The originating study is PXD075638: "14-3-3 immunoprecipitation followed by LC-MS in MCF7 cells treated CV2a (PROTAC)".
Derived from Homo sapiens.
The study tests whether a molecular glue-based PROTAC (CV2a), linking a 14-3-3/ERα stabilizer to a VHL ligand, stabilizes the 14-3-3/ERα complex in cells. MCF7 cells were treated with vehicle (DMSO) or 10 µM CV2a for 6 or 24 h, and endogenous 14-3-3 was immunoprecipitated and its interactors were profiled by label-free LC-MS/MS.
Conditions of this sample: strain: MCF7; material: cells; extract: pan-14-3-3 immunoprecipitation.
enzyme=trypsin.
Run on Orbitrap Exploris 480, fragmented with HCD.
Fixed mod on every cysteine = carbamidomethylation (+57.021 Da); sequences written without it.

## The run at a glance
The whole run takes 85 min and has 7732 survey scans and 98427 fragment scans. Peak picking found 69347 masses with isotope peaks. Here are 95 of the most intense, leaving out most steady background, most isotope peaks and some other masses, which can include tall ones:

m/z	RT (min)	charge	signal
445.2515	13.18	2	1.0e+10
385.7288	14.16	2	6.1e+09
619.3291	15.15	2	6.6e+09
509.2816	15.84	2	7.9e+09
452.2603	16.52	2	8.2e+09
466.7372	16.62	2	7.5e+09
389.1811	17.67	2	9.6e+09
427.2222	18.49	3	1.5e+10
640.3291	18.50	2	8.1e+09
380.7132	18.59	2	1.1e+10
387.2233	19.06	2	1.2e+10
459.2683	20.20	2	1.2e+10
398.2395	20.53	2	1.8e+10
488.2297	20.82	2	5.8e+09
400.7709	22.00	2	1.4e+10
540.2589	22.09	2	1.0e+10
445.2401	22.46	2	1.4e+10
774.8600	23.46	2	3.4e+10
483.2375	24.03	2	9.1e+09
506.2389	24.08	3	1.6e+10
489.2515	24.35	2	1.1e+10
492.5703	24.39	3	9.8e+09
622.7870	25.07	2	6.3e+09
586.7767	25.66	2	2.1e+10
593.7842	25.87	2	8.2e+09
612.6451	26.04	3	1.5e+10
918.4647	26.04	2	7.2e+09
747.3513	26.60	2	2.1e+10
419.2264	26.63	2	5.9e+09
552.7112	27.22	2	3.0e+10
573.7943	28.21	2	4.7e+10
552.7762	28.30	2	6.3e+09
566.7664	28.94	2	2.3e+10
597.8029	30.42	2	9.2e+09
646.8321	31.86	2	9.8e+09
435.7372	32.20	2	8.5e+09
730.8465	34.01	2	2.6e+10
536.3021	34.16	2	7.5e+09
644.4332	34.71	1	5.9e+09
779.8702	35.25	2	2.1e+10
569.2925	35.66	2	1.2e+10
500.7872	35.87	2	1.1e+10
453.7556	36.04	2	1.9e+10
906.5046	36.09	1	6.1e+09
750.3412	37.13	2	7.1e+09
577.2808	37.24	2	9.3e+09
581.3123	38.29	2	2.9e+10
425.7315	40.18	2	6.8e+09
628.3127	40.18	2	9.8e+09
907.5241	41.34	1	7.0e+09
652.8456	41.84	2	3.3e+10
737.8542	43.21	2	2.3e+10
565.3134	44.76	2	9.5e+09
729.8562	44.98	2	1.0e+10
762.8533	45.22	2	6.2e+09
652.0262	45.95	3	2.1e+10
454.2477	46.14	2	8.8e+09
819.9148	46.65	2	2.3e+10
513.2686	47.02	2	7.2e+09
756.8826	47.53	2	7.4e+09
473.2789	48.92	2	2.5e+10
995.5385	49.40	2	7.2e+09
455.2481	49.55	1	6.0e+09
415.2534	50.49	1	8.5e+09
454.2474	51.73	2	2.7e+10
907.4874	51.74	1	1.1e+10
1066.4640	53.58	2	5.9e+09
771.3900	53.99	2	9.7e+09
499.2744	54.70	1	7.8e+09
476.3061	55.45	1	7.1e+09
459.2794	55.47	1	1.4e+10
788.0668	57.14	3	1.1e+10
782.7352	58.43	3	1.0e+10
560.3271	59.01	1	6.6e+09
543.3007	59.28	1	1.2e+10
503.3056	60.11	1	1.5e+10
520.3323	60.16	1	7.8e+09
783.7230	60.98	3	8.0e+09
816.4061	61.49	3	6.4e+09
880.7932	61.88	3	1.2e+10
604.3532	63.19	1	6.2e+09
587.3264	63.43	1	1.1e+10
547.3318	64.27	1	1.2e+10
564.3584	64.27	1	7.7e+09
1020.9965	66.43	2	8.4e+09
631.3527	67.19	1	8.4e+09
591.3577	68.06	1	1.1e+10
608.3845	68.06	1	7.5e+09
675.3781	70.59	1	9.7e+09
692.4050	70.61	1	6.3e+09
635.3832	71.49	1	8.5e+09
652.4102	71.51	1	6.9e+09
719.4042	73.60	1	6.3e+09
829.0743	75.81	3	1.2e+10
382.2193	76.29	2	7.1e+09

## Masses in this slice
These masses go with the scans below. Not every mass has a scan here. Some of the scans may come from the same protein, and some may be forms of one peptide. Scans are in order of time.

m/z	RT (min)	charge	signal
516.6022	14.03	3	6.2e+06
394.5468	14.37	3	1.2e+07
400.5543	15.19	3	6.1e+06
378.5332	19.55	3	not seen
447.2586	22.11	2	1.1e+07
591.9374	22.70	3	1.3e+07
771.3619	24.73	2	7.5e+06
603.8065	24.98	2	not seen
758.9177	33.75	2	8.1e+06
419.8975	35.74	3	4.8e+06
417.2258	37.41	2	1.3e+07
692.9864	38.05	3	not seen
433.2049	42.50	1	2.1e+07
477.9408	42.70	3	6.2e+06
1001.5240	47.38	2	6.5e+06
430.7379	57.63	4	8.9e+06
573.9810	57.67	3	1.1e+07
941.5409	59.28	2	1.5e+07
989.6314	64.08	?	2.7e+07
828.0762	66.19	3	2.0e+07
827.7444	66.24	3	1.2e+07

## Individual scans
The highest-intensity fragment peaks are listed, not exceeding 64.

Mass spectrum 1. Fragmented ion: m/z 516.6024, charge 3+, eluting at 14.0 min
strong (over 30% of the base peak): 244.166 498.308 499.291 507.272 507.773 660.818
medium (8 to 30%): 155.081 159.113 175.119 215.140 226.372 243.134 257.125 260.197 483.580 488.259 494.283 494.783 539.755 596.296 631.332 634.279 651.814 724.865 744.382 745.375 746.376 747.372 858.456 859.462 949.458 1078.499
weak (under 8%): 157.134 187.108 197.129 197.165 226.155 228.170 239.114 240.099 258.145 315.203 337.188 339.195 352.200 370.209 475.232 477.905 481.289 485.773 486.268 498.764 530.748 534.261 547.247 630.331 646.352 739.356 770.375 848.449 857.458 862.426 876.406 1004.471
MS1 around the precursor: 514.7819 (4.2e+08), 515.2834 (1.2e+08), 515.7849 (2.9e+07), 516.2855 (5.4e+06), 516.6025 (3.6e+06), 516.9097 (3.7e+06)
Leading candidate: VKELESSEDRLDK
Match probability: 99%
From: Leucine zipper protein 1 (LUZP1, Q86V48)
Identified fragments:
228.17  b2
475.23  y8^2
483.58  y12^3
530.75  y9-H2O^2
539.76  y9^2
596.30  y10^2
646.35  y5
651.81  y11-H2O^2
660.82  y11^2
724.87  y12^2
862.43  y7
949.46  y8
1078.50  y9

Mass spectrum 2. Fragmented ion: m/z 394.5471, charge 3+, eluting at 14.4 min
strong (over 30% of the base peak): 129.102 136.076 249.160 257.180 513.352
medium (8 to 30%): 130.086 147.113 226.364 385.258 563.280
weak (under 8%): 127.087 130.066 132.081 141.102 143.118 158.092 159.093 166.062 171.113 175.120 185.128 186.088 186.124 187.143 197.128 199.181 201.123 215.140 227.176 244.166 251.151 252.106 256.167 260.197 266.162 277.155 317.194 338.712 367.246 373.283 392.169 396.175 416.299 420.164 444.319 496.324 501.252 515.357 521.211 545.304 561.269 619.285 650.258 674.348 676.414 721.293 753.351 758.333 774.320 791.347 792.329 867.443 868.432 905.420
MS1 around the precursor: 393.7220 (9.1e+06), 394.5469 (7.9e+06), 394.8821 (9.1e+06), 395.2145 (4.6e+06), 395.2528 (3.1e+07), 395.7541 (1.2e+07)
Leading candidate: QGNHTEAALLK
Match probability: 90%
From: Inositol 1,4,5-trisphosphate-gated calcium channel ITPR2 (ITPR2, Q14571)
Identified fragments:
129.10  y1-H2O
130.09  y1-NH3
147.11  y1
158.09  a2
186.09  b2
187.14  y3^2
260.20  y2
373.28  y3
396.18  b8-H2O^2
420.16  b4-NH3
444.32  y4
515.36  y5
521.21  b5-NH3
650.26  b6-NH3
721.29  b7-NH3
791.35  b8-H2O
792.33  b8-NH3
905.42  b9-NH3

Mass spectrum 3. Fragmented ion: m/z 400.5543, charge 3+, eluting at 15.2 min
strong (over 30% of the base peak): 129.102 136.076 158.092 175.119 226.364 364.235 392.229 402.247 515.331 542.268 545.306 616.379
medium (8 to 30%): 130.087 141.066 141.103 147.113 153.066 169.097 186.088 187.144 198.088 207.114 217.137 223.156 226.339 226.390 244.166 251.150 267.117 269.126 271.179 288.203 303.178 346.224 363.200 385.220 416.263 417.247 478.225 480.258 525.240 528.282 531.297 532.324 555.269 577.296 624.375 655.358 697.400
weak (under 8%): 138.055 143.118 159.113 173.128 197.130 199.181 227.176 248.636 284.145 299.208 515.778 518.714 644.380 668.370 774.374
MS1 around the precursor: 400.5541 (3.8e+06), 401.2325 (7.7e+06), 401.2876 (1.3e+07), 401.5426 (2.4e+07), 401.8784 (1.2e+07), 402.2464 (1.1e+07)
Leading candidate: QRQELQELR
Match probability: 99%
From: TNF receptor-associated factor 4 (TRAF4, Q9BUZ4)
Identified fragments:
158.09  y1-NH3
175.12  y1
207.11  b3^2
271.18  y2-NH3
288.20  y2
385.22  y6-H2O^2
417.25  y3
525.24  b4-NH3
528.28  y4-NH3
542.27  b4
545.31  y4
655.36  b5
Likely interfering peptide: VKVEPAVDTSR [z=3] - y3 363.20, y4 478.23, y5 577.30, b6 624.38

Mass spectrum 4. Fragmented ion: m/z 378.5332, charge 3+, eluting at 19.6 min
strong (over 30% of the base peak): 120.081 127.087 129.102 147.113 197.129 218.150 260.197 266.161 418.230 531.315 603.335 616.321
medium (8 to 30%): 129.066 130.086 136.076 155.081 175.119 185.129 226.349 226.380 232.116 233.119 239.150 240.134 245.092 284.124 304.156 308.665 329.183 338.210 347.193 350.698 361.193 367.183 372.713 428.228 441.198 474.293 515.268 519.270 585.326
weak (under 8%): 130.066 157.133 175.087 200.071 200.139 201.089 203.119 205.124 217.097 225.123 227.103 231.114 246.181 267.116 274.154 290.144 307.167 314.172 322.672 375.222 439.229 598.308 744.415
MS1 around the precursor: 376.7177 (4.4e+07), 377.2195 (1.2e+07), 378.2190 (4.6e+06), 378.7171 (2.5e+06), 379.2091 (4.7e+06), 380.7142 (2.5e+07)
Leading candidate: NFQKPGTWR
Match probability: 99%
From: TNF receptor-associated factor 4 (TRAF4, Q9BUZ4)
Identified fragments:
120.08  immonium F
175.12  y1
245.09  b2-NH3
308.67  y5^2
361.19  y2
372.71  y6^2
428.23  y7-NH3^2
519.27  y4
598.31  b5-NH3
616.32  y5
744.42  y6

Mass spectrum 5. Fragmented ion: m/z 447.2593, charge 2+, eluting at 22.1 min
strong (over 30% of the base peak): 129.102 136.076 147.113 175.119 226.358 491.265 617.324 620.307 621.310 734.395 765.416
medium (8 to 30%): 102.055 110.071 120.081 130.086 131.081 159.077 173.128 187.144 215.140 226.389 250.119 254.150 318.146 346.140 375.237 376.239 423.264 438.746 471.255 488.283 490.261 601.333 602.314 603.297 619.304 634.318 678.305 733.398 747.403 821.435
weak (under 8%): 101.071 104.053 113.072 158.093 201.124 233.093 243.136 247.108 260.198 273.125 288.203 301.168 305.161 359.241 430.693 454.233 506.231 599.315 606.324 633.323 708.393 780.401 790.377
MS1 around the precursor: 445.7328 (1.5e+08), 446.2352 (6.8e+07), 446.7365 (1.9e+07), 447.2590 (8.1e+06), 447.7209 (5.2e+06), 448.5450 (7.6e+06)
Leading candidate: KGGLDYLK
Match probability: 99%
From: Leucine zipper protein 1 (LUZP1, Q86V48)
Identified fragments:
129.10  y1-H2O
130.09  y1-NH3
136.08  immonium Y
147.11  y1
260.20  y2
423.26  y3
438.75  p-NH3^2
454.23  b5-NH3
471.26  b5
606.32  a6
634.32  b6
708.39  y6
747.40  b7
765.42  y7

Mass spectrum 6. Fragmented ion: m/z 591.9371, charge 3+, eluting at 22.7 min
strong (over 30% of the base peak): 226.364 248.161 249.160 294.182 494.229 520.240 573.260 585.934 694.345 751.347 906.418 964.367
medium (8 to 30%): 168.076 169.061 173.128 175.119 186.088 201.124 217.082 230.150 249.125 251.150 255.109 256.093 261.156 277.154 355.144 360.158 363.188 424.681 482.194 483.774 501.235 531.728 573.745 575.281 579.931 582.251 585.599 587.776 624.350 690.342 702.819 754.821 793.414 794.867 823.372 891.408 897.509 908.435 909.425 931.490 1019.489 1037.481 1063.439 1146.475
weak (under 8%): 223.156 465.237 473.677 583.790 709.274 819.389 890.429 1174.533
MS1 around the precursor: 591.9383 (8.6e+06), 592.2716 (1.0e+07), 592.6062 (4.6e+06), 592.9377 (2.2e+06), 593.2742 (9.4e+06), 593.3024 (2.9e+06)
Leading candidate: QGSPTEHEDVTVMDTK
Match probability: 99%
From: Inositol 1,4,5-trisphosphate-gated calcium channel ITPR2 (ITPR2, Q14571)
Identified fragments:
168.08  b2-H2O
169.06  b2-NH3
173.13  internal VT-CO
186.09  b2
201.12  internal VT
217.08  internal DT
230.15  y2-H2O
248.16  y2
255.11  b3-H2O
256.09  b3-NH3
360.16  b7-H2O^2
363.19  y3
424.68  b8-H2O^2
482.19  b9-H2O^2
494.23  y4
501.24  y13^3
531.73  b10-H2O^2
575.28  y5-H2O
582.25  b6-H2O
585.93  p-H2O^3
587.78  y10^2
694.35  y6
702.82  y12^2
751.35  y13^2
754.82  b14-H2O^2
793.41  y7
794.87  y14^2
823.37  y15^2
890.43  y8-H2O
891.41  y8-NH3
908.44  y8
964.37  b9-NH3
1037.48  y9
1063.44  b10-NH3
1174.53  y10

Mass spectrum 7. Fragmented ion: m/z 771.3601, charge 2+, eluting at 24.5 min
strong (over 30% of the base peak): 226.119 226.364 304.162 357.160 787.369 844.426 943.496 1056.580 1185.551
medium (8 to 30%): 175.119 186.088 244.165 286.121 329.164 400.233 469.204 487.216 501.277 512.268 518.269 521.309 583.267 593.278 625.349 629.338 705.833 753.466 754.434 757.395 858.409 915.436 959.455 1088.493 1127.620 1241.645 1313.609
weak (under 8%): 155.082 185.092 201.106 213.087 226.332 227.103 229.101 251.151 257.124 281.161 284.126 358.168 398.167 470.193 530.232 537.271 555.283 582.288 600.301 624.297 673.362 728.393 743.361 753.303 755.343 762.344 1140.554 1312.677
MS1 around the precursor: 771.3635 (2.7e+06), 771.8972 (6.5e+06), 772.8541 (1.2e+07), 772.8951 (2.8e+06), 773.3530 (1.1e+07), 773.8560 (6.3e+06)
Leading candidate: MPGAPETAPGDGAGASR
Match probability: 90%
From: Rho-associated protein kinase 2 (ROCK2, O75116)
Identified fragments:
175.12  y1
186.09  internal GAG
201.11  a2
226.12  internal PGA
229.10  b2
257.12  internal GAGA
286.12  b3
329.16  a4
357.16  b4
398.17  internal PGDGA
518.27  y6
593.28  y13^2
705.83  y16^2
755.34  b8
762.34  p-H2O^2
787.37  y9
858.41  y10
959.46  y11
1088.49  y12
1185.55  y13
1313.61  y15
Likely interfering peptide: ETANAIVSQQTPQR [z=2] - y3 400.23, b5 487.22, y4 501.28, b6 600.30, y5 629.34, y6 757.40, y7 844.43, y8 943.50, y9 1056.58, y10 1127.62

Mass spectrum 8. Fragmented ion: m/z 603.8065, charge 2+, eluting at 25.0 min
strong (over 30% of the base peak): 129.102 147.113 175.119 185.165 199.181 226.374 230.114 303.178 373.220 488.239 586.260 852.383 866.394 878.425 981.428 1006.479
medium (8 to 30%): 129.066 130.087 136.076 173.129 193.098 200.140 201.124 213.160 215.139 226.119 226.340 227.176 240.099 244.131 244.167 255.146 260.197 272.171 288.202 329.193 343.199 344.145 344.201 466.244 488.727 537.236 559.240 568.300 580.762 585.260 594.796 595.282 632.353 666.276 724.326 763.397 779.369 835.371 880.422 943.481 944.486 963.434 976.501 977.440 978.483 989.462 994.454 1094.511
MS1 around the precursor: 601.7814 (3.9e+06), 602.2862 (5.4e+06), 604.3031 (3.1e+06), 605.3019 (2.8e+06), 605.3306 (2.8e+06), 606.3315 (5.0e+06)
Leading candidate: LVQSLEECTK
Match probability: 95%
From: Rho guanine nucleotide exchange factor 7 (ARHGEF7, Q14155)
Identified fragments:
129.10  y1-H2O
130.09  y1-NH3
147.11  y1
185.17  a2
213.16  b2
488.73  y8-H2O^2
537.24  y4
594.80  p-H2O^2
666.28  y5
779.37  y6
866.39  y7
994.45  y8

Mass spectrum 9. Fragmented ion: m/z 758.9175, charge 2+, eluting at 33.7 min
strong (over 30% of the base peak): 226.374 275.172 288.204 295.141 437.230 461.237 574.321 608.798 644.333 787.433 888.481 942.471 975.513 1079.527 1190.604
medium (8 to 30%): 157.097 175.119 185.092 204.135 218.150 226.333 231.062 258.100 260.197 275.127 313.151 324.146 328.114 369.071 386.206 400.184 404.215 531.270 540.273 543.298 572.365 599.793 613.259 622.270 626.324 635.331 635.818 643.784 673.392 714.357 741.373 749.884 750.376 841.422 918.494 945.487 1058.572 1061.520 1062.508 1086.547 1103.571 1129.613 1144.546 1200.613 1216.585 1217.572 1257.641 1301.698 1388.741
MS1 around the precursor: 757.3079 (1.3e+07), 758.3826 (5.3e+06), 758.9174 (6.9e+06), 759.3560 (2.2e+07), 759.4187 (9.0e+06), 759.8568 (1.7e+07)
Leading candidate: KSTAALEEDAQILK
Match probability: 90%
From: Rho guanine nucleotide exchange factor 7 (ARHGEF7, Q14155) (or a close relative)
Identified fragments:
260.20  y2
945.49  y8
1058.57  y9
1129.61  y10
1144.55  b11
1257.64  b12
1301.70  y12
1388.74  y13

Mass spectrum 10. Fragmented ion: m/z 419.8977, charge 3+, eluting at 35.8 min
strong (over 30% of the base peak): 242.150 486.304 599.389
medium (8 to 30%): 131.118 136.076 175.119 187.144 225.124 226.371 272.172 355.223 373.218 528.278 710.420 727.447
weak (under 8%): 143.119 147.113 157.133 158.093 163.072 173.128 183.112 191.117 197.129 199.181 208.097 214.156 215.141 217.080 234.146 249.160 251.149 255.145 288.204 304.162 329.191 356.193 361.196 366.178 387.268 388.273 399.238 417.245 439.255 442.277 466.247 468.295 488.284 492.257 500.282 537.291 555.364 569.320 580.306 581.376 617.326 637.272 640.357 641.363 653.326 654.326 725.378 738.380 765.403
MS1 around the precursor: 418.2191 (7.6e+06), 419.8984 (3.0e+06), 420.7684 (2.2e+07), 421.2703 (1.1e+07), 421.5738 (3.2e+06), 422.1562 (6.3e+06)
Leading candidate: RIEELEAELR
Match probability: 90%
From: Homer protein homolog 2 (HOMER2, Q9NSB8)
Identified fragments:
158.09  y1-NH3
175.12  y1
191.12  b3-H2O^2
288.20  y2
399.24  b3
417.25  y3
488.28  y4
500.28  a4
528.28  b4
617.33  y5
641.36  b5

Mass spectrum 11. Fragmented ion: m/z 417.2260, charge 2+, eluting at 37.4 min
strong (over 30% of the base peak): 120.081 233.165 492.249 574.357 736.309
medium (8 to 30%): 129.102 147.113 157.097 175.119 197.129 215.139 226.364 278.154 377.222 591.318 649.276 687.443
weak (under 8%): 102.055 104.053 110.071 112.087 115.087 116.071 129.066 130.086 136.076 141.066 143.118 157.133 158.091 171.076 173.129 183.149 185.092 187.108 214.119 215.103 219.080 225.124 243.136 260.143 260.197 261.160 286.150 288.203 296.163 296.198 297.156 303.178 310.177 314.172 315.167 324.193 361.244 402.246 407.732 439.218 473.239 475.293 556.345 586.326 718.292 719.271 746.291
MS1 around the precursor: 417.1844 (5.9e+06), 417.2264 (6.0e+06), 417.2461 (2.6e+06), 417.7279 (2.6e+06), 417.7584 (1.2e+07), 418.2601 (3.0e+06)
Leading candidate: ELVDVMK
Match probability: 99%
From: Inositol 1,4,5-trisphosphate-gated calcium channel ITPR2 (ITPR2, Q14571)
Identified fragments:
102.06  a1
104.05  immonium M
129.10  y1-H2O
130.09  y1-NH3
147.11  y1
215.14  a2
225.12  b2-H2O
243.14  b2
260.14  y2-H2O
278.15  y2
296.16  y5^2
314.17  internal VDV
324.19  b3-H2O
377.22  y3
439.22  b4-H2O
492.25  y4
591.32  y5

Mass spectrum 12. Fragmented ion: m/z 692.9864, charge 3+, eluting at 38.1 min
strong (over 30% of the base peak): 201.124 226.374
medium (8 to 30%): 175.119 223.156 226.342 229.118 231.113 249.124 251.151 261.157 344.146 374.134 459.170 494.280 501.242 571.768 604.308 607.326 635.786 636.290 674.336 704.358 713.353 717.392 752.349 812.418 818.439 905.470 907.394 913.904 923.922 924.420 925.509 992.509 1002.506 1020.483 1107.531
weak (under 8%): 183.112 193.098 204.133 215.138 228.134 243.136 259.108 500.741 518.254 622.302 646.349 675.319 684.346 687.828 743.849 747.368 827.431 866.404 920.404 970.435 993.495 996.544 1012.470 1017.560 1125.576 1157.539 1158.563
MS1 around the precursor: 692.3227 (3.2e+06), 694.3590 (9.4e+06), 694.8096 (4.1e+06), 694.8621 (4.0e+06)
Leading candidate: HIFMNNYHLCNEISER
Match probability: 90%
From: Inositol 1,4,5-trisphosphate-gated calcium channel ITPR2 (ITPR2, Q14571)
Identified fragments:
175.12  y1
223.16  a2
251.15  b2
747.37  y6
907.39  y7
913.90  y14^2
920.40  b7
970.44  y15^2
1020.48  y8
1157.54  y9
Likely interfering peptide: DLDDIEDENEQLKQENK [z=3] - b2 229.12, y2 261.16, b3 344.15, b4 459.17, y4 518.25, y5 646.35

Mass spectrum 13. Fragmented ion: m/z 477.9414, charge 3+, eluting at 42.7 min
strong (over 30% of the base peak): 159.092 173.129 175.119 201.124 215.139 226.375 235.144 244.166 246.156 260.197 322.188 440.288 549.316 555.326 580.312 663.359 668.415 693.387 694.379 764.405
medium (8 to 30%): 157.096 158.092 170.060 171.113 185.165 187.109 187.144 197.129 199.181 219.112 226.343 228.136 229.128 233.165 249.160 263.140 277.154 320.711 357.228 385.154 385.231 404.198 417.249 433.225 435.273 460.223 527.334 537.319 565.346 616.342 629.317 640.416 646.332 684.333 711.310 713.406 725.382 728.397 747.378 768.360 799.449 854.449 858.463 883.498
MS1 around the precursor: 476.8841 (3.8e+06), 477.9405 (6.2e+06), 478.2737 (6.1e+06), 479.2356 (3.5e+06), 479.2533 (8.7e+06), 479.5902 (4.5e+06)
Leading candidate: SLRPTITNNLFR
Match probability: 99%
From: Isoform 3 of Rapamycin-insensitive companion of mTOR (RICTOR, Q6R327-3)
Identified fragments:
158.09  y1-NH3
173.13  a2
175.12  y1
201.12  b2
322.19  y2
357.23  b3
385.23  b7^2
435.27  y3
527.33  a5
537.32  b5-H2O
549.32  y4
555.33  b5
640.42  a6
646.33  y5-NH3
663.36  y5
668.42  b6
747.38  y6-NH3
764.41  y6
883.50  b8

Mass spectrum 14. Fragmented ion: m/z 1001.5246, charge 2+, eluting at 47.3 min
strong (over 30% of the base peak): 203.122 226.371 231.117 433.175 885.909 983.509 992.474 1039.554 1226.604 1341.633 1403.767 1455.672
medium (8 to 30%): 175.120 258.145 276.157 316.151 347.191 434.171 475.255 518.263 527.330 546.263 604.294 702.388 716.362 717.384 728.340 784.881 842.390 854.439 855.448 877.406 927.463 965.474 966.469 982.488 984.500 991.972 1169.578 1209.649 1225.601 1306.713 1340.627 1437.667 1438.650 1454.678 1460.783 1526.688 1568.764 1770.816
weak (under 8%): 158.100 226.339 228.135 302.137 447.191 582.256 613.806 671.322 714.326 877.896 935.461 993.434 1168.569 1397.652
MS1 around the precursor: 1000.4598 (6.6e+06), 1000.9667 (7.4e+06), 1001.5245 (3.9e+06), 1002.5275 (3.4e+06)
Leading candidate: QTSGPAGPPGLPATQDPAALR
Match probability: 90%
From: Pleckstrin homology domain-containing family H member 3 (PLEKHH3, Q7Z736)
Identified fragments:
175.12  y1
527.33  y5
582.26  b7-NH3
702.39  y14^2
854.44  y8-NH3
855.45  y8-NH3 isotope
1039.55  y10
1209.65  y12
1306.71  y13
1403.77  y14
1460.78  y15

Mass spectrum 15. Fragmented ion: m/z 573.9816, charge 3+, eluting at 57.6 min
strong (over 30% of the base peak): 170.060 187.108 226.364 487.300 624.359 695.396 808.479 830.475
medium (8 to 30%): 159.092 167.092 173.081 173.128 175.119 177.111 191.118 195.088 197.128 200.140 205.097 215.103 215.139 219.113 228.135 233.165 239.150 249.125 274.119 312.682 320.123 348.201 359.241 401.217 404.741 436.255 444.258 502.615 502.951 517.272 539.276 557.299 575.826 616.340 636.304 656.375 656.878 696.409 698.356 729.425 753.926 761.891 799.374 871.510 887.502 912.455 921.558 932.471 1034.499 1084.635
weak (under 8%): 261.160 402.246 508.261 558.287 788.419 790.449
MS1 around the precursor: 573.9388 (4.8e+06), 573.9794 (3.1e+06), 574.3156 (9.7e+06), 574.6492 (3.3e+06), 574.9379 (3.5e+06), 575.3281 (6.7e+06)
Leading candidate: DVGHNIYILAHQLAR
Match probability: 99%
From: Inositol 1,4,5-trisphosphate-gated calcium channel ITPR2 (ITPR2, Q14571)
Identified fragments:
175.12  y1
187.11  a2
205.10  b4^2
215.10  b2
312.68  y5^2
348.20  y6^2
359.24  y3
404.74  y7^2
487.30  y4
502.62  y13^3
502.95  y13^3 isotope
624.36  y5
636.30  b6
656.38  y11^2
656.88  y11^2 isotope
695.40  y6
799.37  b7
808.48  y7
912.46  b8
921.56  y8
1084.64  y9

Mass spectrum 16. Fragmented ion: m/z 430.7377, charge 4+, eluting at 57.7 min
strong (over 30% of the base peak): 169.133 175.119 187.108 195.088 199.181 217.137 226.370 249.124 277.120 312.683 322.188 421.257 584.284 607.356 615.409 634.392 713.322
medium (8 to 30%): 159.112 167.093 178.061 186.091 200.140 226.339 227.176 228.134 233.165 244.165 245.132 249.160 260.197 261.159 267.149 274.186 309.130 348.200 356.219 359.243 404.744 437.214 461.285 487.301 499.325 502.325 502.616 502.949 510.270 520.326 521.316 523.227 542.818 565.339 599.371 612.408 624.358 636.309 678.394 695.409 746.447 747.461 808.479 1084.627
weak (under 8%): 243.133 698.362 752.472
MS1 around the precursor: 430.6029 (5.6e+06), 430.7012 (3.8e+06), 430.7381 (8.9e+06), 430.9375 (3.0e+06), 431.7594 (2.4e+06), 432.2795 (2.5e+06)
The same neutral mass as scan 15, at another charge and at about the same time. Recurring here: that scan's y4, y5, y5^2, y6^2, y7, y7^2, y9 and y13^3.
Leading candidate: DVGHNIYILAHQLAR
Match probability: 99%
From: Inositol 1,4,5-trisphosphate-gated calcium channel ITPR2 (ITPR2, Q14571)
Identified fragments:
175.12  y1
187.11  a2
309.13  internal GHN
312.68  y5^2
322.19  internal LAH
348.20  y6^2
359.24  y3
404.74  y7^2
461.29  y8^2
487.30  y4
502.62  y13^3
502.95  y13^3 isotope
523.23  b5
542.82  y9^2
624.36  y5
636.31  b6
808.48  y7
1084.63  y9
Likely interfering peptide: KLLGSLASVFVR [z=3] - y2 274.19, y3 421.26, b5 499.33, y4 520.33, y5 607.36, b6 612.41, y6 678.39

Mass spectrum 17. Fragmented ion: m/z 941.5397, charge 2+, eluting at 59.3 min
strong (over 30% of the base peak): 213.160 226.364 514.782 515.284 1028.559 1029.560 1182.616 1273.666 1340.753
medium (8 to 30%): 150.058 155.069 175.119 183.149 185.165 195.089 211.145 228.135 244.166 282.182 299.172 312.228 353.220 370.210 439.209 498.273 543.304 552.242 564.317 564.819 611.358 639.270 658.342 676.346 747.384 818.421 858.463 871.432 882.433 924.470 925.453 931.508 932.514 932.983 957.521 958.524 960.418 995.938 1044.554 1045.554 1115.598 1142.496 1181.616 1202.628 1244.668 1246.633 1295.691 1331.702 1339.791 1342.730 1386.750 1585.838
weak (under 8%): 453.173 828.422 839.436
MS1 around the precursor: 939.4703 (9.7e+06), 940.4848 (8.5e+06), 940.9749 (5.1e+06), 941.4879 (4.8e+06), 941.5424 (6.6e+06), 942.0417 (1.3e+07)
Leading candidate: not identified

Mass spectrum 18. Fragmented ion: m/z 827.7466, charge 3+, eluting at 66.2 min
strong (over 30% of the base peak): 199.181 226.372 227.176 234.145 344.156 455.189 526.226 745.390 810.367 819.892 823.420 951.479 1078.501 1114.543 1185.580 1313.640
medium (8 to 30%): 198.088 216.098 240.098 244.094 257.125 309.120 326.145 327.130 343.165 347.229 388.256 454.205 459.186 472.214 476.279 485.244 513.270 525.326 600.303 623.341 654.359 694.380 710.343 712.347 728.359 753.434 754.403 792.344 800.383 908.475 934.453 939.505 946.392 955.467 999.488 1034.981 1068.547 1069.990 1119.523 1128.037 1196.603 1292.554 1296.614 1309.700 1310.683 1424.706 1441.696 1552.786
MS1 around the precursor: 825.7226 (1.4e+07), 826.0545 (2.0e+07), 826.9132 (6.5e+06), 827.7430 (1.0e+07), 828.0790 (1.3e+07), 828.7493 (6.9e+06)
Leading candidate: ILVSCNNQQDLQEWVEHLQK
Match probability: 99%
From: Rho guanine nucleotide exchange factor 7 (ARHGEF7, Q14155)
Identified fragments:
199.18  a2
227.18  b2
388.26  y3
654.36  y5
753.43  y6
939.51  y7
1034.98  y16^2
1068.55  y8
1069.99  y17-NH3^2
1078.50  y17^2
1119.52  y18-NH3^2
1128.04  y18^2
1196.60  y9
1309.70  y10
1424.71  y11
1552.79  y12

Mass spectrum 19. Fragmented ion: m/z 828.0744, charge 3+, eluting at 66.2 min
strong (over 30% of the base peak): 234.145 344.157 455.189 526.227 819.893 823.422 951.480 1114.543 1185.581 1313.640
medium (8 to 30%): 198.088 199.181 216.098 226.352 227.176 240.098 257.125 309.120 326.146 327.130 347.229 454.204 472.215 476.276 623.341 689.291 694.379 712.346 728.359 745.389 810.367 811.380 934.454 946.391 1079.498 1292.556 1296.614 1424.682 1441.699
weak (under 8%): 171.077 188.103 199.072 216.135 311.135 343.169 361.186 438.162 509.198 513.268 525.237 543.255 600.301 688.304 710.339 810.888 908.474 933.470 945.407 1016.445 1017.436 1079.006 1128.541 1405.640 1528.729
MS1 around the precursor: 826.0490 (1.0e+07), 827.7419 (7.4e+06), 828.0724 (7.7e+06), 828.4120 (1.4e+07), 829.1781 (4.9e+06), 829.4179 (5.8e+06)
Leading candidate: no reliable match

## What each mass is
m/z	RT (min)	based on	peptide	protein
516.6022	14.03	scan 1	VKELESSEDRLDK	LUZP1
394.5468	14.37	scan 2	QGNHTEAALLK	ITPR2
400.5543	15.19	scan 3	QRQELQELR	TRAF4
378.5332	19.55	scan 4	NFQKPGTWR	TRAF4
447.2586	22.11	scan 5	KGGLDYLK	LUZP1
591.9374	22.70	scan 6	QGSPTEHEDVTVMDTK	ITPR2
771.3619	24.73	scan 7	MPGAPETAPGDGAGASR	ROCK2
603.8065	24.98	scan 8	LVQSLEECTK	ARHGEF7
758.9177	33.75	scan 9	KSTAALEEDAQILK	ARHGEF7 (or a close relative)
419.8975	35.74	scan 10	RIEELEAELR	HOMER2
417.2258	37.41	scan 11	ELVDVMK	ITPR2
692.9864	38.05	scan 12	HIFMNNYHLCNEISER	ITPR2
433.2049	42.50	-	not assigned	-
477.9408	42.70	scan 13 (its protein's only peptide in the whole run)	SLRPTITNNLFR	RICTOR (rests on one peptide)
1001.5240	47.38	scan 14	QTSGPAGPPGLPATQDPAALR	PLEKHH3
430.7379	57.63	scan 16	DVGHNIYILAHQLAR	ITPR2
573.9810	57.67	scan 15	DVGHNIYILAHQLAR	ITPR2
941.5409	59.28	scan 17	not assigned	-
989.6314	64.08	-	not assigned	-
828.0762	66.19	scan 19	not assigned	-
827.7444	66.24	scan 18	ILVSCNNQQDLQEWVEHLQK	ARHGEF7

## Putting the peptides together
- Scans 1 and 5: 2 peptides of Leucine zipper protein 1 (LUZP1, Q86V48). These scans cover residues 162-174 and 258-265 of its 1076 residues.
- Scans 2, 6, 11, 12, 15 and 16: 5 peptides of Inositol 1,4,5-trisphosphate-gated calcium channel ITPR2 (ITPR2, Q14571). These scans cover residues 80-90, 955-970, 1276-1291, 2072-2078 and 2103-2117 of its 2701 residues.
- Scans 3 and 4: 2 peptides of TNF receptor-associated factor 4 (TRAF4, Q9BUZ4). These scans cover residues 288-296 and 416-424 of its 470 residues.
- Scans 8, 9 and 18: 3 peptides of Rho guanine nucleotide exchange factor 7 (ARHGEF7, Q14155). These scans cover residues 329-338, 556-575 and 702-715 of its 803 residues. 1 of the peptides could also come from a close relative.